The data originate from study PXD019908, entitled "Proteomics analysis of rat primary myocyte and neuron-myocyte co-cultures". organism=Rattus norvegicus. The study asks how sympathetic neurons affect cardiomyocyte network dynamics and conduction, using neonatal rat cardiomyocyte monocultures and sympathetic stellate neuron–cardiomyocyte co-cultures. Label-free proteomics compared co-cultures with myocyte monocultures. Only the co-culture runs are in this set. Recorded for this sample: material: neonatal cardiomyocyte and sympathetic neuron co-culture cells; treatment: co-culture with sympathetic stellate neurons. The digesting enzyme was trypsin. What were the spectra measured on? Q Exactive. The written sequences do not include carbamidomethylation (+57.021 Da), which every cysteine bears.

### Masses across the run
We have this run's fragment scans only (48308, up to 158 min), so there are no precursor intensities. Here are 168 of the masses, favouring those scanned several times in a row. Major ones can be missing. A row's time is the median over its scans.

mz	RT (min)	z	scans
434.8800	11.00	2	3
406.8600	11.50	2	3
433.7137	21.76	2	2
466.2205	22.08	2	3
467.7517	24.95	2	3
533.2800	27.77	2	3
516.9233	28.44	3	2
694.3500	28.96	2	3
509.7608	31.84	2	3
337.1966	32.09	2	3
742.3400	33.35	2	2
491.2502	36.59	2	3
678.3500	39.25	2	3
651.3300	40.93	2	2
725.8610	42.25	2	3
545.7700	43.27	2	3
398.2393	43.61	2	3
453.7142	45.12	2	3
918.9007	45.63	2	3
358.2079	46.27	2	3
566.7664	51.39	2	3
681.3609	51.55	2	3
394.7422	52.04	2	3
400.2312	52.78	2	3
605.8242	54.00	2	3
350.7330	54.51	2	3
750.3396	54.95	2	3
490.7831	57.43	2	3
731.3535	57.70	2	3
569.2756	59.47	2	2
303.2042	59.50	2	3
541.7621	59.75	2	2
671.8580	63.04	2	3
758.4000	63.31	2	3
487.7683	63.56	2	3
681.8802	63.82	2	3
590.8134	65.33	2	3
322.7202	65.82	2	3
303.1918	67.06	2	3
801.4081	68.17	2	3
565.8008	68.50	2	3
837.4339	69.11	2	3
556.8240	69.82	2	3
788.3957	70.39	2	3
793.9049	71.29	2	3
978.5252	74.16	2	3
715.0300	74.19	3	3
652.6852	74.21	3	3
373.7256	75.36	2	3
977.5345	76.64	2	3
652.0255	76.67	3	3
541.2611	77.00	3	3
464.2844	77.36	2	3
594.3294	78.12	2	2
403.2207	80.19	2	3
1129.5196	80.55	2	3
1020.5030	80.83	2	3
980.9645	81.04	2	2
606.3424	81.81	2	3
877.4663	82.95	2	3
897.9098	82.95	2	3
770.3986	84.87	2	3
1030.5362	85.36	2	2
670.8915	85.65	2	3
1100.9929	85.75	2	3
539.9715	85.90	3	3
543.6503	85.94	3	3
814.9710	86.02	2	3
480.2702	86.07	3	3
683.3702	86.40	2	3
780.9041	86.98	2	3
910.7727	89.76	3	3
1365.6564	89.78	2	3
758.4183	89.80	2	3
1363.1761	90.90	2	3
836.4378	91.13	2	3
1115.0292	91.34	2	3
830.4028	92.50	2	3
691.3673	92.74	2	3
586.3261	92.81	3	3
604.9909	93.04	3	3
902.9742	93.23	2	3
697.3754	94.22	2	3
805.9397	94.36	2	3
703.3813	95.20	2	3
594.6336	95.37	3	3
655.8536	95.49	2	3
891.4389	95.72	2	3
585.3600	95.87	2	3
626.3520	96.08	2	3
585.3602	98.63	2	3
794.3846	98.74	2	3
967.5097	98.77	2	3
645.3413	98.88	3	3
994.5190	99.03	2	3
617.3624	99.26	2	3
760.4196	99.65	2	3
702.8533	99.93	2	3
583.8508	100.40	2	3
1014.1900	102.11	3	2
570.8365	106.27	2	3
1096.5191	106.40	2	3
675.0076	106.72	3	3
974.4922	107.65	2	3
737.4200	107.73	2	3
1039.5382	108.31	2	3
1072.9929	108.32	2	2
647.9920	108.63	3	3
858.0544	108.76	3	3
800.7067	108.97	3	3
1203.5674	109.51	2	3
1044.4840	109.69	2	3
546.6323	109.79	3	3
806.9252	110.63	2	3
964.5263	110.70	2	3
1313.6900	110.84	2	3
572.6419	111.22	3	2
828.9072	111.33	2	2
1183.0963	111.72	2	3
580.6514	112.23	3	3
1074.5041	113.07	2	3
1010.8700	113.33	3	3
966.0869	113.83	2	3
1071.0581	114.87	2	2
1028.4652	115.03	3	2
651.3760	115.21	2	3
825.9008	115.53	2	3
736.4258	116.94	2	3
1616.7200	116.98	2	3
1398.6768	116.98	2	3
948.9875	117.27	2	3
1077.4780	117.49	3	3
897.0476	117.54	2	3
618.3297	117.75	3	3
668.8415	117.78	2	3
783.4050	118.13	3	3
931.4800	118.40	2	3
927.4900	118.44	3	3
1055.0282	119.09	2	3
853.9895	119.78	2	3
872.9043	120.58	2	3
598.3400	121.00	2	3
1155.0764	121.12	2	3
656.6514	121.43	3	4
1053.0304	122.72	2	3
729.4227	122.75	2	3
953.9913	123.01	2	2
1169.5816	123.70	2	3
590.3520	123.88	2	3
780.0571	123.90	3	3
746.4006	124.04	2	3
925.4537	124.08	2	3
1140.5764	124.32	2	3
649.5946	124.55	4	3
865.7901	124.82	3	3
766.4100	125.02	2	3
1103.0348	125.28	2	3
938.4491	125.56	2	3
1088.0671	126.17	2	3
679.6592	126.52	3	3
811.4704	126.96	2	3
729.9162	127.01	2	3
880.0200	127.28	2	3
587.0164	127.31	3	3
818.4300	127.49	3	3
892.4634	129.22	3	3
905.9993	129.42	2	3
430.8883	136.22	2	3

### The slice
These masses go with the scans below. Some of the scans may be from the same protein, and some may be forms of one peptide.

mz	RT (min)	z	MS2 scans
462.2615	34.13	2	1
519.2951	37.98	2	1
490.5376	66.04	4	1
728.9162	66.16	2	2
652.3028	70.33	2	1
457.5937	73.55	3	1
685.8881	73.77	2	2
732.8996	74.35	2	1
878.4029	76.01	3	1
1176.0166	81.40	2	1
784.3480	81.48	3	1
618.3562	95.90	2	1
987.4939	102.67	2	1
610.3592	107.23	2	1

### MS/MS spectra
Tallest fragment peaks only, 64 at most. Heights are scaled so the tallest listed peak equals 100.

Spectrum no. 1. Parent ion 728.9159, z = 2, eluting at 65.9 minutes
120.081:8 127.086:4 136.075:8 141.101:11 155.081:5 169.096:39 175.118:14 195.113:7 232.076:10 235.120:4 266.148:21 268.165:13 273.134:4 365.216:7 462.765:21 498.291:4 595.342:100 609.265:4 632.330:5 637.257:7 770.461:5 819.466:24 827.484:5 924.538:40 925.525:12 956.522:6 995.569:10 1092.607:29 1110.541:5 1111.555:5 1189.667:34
Interpretation: PAVPPAPGPGQVTLR (firm, 99%)
Identified fragments:
127.086: int PG-CO
141.101: a2+
155.081: int PG
169.096: b2+
175.118: y1+
195.113: int PP
266.148: int PPA
268.165: b3+
365.216: b4+
462.765: y9++
498.291: y10++
595.342: y12++
770.461: y7+
827.484: y8+
924.538: y9+
995.569: y10+
1092.607: y11+
1189.667: y12+

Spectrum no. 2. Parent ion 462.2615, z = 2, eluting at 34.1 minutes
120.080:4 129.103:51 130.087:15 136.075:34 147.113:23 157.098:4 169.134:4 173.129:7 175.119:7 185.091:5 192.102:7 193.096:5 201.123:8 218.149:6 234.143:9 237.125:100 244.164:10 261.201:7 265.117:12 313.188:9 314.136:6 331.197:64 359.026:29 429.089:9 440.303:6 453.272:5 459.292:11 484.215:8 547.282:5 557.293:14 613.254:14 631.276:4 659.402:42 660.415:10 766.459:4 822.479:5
Interpretation: TYSLKPSK (firm, 99%)
Identified fragments:
129.103: y1-H2O+
130.087: y1-NH3+
136.075: imm. Y
147.113: y1+
157.098: int PS-CO
173.129: int SL-CO
185.091: int PS
201.123: int SL
234.143: y2+
237.125: a2+
265.117: b2+
313.188: y3-H2O+
331.197: y3+
459.292: y4+
659.402: y6+
822.479: y7+

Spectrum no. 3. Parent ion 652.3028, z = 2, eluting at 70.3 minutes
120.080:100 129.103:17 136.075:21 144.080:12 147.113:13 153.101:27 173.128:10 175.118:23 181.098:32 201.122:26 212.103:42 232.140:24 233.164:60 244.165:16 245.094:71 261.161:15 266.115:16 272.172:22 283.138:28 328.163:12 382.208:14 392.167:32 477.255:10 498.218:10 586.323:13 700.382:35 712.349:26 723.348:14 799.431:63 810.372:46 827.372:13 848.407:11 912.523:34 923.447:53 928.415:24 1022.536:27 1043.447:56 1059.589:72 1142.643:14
Interpretation: FLDTDTICYR (firm, 99%)
Identified fragments:
120.080: imm. F
136.075: imm. Y
175.118: y1+
233.164: a2+
261.161: b2+
498.218: y3+
712.349: y5+
827.372: y6+
928.415: y7+
1043.447: y8+
Probable co-eluting peptide: NPAVLSAASFDGR [z=2] - b2+ 212.103, y2+ 232.140, b3+ 283.138, b4+ 382.208, y7+ 723.348, y8+ 810.372

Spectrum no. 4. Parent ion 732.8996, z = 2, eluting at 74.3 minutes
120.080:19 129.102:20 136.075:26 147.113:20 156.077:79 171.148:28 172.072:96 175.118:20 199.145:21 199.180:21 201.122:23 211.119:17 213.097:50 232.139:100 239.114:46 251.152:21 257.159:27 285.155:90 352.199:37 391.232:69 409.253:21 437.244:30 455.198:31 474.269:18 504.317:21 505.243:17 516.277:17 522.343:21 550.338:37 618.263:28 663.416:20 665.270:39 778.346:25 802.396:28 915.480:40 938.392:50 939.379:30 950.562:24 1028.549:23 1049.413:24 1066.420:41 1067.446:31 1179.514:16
Interpretation: VVTHLLALYNQGH (firm, 99%)
Identified fragments:
136.075: imm. Y
156.077: y1+
171.148: a2+
199.145: b2+
213.097: y2+
352.199: int THL
409.253: a4+
437.244: b4+
455.198: y4+
522.343: a5+
550.338: b5+
618.263: y5+
663.416: b6+
802.396: y7+
915.480: y8+
1028.549: y9+

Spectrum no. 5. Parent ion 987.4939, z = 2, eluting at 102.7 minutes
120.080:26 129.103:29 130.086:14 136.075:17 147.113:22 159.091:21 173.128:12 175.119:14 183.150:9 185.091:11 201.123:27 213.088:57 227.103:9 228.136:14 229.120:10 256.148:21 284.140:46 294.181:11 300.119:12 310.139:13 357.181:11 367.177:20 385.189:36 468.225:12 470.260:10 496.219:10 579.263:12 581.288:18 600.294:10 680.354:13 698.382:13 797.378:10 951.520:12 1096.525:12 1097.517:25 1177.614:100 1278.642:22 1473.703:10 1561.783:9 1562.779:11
Interpretation: LSPDPWTPETGLVTDAFK (firm, 99%)
Identified fragments:
120.080: imm. F
129.103: y1-H2O+
130.086: y1-NH3+
147.113: y1+
159.091: imm. W
173.128: a2+
185.091: int SP
201.123: b2+
213.088: int PD
227.103: int PE
284.140: int PW
294.181: y2+
300.119: int SPD
310.139: int PDP
367.177: int PWT-H2O
385.189: int PWT
496.219: int PDPW
581.288: y5+
680.354: y6+
797.378: b7+
951.520: y9+
1177.614: y11+
1278.642: y12+
1561.783: y14+
1562.779: y14+ isotope

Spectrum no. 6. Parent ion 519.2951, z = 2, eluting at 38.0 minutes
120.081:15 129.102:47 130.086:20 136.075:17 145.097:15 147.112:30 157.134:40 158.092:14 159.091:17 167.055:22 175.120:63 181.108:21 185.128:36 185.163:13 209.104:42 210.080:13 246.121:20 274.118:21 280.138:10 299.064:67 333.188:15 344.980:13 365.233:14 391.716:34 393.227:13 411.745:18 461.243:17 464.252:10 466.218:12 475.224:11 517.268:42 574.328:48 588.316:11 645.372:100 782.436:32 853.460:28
Interpretation: unidentified

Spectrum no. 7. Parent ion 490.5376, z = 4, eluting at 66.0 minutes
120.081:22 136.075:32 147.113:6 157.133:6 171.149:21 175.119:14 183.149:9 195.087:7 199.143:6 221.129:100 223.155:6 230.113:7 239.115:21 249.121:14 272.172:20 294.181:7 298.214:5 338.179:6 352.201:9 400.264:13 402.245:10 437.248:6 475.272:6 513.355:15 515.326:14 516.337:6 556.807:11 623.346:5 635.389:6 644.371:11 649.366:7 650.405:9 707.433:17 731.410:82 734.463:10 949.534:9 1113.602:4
Against scan 4, this peptide measures about 494.34 Da heavier. Shared peaks include that scan's b2+ and b4+. Shifted by that mass: that scan's y1+ to 650.405 (y5+ here), y2+ to 707.433 (y6+ here), y4+ to 949.534 (y8+ here).
Interpretation: VVTHLLALYNQGHIKPR (firm, 99%)
Identified fragments:
136.075: imm. Y
171.149: a2+
175.119: y1+
199.143: b2+
272.172: y2+
298.214: int LLA
352.201: int THL
400.264: y3+
437.248: b4+
475.272: y8++
513.355: y4+
556.807: y9++
650.405: y5+
707.433: y6+
734.463: b7+
949.534: y8+

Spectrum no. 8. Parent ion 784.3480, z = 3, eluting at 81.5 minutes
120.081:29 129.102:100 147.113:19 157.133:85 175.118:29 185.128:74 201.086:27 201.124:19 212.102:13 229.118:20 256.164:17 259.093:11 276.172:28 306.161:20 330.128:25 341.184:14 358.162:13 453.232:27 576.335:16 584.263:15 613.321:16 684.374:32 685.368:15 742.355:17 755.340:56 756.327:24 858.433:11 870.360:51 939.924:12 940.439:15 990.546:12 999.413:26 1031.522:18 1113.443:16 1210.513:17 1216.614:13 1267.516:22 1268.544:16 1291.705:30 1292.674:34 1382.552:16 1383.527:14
Interpretation: ALAEEVEVQDGPNEDGNMFMR (firm, 99%)
Identified fragments:
120.081: imm. F
157.133: a2+
175.118: y1+
185.128: b2+
201.086: int AE
201.124: int EV-CO
212.102: int PN
229.118: int EV
256.164: b3+
259.093: int EE
306.161: y2+
330.128: int AEE
358.162: int EEV
453.232: y3+
584.263: y4+
613.321: b6+
742.355: b7+
755.340: y6+
870.360: y7+
999.413: y8+
1113.443: y9+
1210.513: y10+
1267.516: y11+
1382.552: y12+

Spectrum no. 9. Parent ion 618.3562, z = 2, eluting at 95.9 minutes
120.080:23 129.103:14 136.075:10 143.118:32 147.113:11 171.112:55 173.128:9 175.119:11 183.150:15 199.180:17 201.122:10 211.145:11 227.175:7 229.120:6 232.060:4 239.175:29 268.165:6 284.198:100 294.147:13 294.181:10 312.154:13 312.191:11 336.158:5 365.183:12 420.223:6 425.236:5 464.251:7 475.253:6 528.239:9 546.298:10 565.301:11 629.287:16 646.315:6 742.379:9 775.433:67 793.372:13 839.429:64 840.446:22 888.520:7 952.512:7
Interpretation: GLLLPLTYAM(ox)K (firm, 99%)
Identified fragments:
129.103: y1-H2O+
136.075: imm. Y
143.118: a2+
147.113: y1+
171.112: b2+
183.150: int LP-CO
199.180: int LL-CO
211.145: int LP
227.175: int LL
284.198: b3+
294.147: y2+
294.181: int PLT-H2O
312.191: int PLT
365.183: y3+
420.223: y7++
464.251: y4-CH4SO+
475.253: int PLTY
528.239: y4+
629.287: y5+
742.379: y6+
775.433: y7-CH4SO+
839.429: y7+
888.520: y8-CH4SO+
952.512: y8+

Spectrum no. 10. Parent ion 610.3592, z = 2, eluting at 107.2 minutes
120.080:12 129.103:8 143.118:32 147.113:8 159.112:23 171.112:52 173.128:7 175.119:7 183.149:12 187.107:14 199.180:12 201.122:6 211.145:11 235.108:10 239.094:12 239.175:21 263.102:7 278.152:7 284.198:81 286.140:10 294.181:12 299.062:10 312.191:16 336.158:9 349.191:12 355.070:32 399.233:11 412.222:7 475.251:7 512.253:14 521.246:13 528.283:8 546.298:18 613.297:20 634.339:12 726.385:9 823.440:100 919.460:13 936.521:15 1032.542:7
Against scan 9, this peptide measures about 15.99 Da lighter. Recurring here: scan 9's b2+, b3+ and y1+. Shifted by that mass: that scan's y2+ to 278.152, y3+ to 349.191, y4+ to 512.253, y5+ to 613.297, y6+ to 726.385.
Interpretation: GLLLPLTYAMK (firm, 99%)
Identified fragments:
129.103: y1-H2O+
143.118: a2+
147.113: y1+
171.112: b2+
183.149: int LP-CO
211.145: int LP
235.108: int YA
278.152: y2+
284.198: b3+
294.181: int PLT-H2O
312.191: int PLT
336.158: int TYA
349.191: y3+
412.222: y7++
475.251: int PLTY
512.253: y4+
613.297: y5+
726.385: y6+
823.440: y7+
936.521: y8+

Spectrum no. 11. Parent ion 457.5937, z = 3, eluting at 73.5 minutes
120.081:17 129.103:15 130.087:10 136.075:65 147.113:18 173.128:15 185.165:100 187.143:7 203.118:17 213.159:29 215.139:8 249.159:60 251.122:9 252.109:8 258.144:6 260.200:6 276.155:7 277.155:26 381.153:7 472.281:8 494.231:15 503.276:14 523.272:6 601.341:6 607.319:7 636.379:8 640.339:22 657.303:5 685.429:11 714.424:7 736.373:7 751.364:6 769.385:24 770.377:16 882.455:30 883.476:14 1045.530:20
Interpretation: LVIYLEHNLEK (firm, 99%)
Identified fragments:
129.103: y1-H2O+
130.087: y1-NH3+
136.075: imm. Y
147.113: y1+
185.165: a2+
213.159: b2+
249.159: int IY-CO
252.109: int HN
258.144: y2-H2O+
276.155: y2+
277.155: int IY
381.153: int EHN
503.276: y4+
523.272: y8++
640.339: y5+
751.364: y6-H2O+
769.385: y6+
882.455: y7+
1045.530: y8+

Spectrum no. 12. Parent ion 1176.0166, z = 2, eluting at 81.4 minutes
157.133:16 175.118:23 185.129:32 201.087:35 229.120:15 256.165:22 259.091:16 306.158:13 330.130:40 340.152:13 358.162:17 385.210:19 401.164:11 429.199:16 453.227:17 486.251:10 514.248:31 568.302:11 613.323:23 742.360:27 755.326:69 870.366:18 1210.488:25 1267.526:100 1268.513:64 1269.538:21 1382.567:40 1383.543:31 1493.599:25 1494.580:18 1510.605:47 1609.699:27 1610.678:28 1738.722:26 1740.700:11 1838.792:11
The same neutral mass as scan 8, at another charge and at about the same time. Recurring here: that scan's y1+, y2+, y3+, y6+, y7+, y10+, y11+ and y12+.
Interpretation: ALAEEVEVQDGPNEDGNMFMR (firm, 99%)
Identified fragments:
157.133: a2+
175.118: y1+
185.129: b2+
201.087: int AE
229.120: int EV
256.165: b3+
259.091: int EE
306.158: y2+
330.130: int AEE
340.152: int EEV-H2O
358.162: int EEV
385.210: b4+
429.199: int AEEV
453.227: y3+
514.248: b5+
613.323: b6+
742.360: b7+
755.326: y6+
870.366: y7+
1210.488: y10+
1267.526: y11+
1382.567: y12+
1493.599: y13-NH3+
1510.605: y13+
1609.699: y14+
1738.722: y15+

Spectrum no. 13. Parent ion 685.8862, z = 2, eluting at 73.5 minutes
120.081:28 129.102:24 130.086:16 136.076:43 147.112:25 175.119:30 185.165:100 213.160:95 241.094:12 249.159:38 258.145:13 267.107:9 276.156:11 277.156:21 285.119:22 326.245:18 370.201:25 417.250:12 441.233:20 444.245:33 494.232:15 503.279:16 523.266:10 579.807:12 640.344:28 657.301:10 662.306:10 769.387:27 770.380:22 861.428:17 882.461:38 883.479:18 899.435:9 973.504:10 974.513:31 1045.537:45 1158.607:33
The same neutral mass as scan 11, at another charge and at about the same time. Shared peaks include that scan's y1+, y2+, y4+, y5+, y6+, y7+, y8+ and y8++.
Interpretation: LVIYLEHNLEK (firm, 99%)
Identified fragments:
129.102: y1-H2O+
130.086: y1-NH3+
136.076: imm. Y
147.112: y1+
185.165: a2+
213.160: b2+
249.159: int IY-CO
258.145: y2-H2O+
267.107: int EH
276.156: y2+
277.156: int IY
326.245: b3+
494.232: int LEHN
503.279: y4+
523.266: y8++
579.807: y9++
640.344: y5+
769.387: y6+
882.461: y7+
1045.537: y8+
1158.607: y9+

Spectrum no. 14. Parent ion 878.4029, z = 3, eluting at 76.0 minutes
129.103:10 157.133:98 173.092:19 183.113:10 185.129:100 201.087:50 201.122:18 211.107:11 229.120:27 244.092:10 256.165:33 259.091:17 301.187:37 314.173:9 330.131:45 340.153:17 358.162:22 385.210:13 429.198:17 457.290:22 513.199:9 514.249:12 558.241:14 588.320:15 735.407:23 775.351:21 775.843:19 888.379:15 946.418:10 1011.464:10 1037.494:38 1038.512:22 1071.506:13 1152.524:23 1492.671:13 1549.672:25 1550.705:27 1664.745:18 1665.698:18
Relative to scan 8, the neutral mass is about 282.16 Da heavier. The peaks in common include scan 8's b2+ and b3+. Moved by the same mass: that scan's y1+ to 457.290 (y4+ here), y2+ to 588.320 (y5+ here), y3+ to 735.407 (y6+ here), y6+ to 1037.494 (y9+ here), y7+ to 1152.524 (y10+ here).
Interpretation: ALAEEVEVQDGPNEDGNMFMRPGK (firm, 99%)
Identified fragments:
129.103: y1-H2O+
157.133: a2+
173.092: int AE-CO
185.129: b2+
201.087: int AE
201.122: int EV-CO
211.107: int EV-H2O
229.120: int EV
244.092: int QD
256.165: b3+
259.091: int EE
301.187: y3+
314.173: int LAE
330.131: int AEE
340.153: int EEV-H2O
358.162: int EEV
385.210: b4+
429.198: int AEEV
457.290: y4+
514.249: b5+
588.320: y5+
735.407: y6+
775.351: y14++
888.379: y16-NH3++
946.418: y17++
1037.494: y9+
1152.524: y10+
1492.671: y13+
1549.672: y14+
1664.745: y15+

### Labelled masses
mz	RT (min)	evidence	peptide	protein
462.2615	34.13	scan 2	TYSLKPSK	Nipsnap3b
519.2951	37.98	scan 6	unknown	-
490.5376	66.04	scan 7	VVTHLLALYNQGHIKPR	Vat1
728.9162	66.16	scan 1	PAVPPAPGPGQVTLR	Vat1
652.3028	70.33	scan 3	FLDTDTICYR	Atpaf2
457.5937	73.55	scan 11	LVIYLEHNLEK	Psap
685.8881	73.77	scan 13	LVIYLEHNLEK	Psap
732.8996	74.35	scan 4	VVTHLLALYNQGH	Vat1
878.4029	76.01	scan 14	ALAEEVEVQDGPNEDGNMFMRPGK	Cyc1
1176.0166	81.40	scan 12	ALAEEVEVQDGPNEDGNMFMR	Cyc1
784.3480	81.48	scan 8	ALAEEVEVQDGPNEDGNMFMR	Cyc1
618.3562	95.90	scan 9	GLLLPLTYAM(ox)K	Cyc1
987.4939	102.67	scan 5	LSPDPWTPETGLVTDAFK	Acsl3
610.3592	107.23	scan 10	GLLLPLTYAMK	Cyc1

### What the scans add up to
- Scans 1, 4 and 7: 3 peptides of Synaptic vesicle membrane protein VAT-1 homolog (Vat1, Q3MIE4). These scans cover residues 79-93 and 352-368 of its 404 residues.
- Scans 8, 9, 10, 12 and 14: 3 peptides of Cytochrome c-1 (Cyc1, D3ZFQ8). These scans cover residues 148-171 and 298-308 of its 326 residues.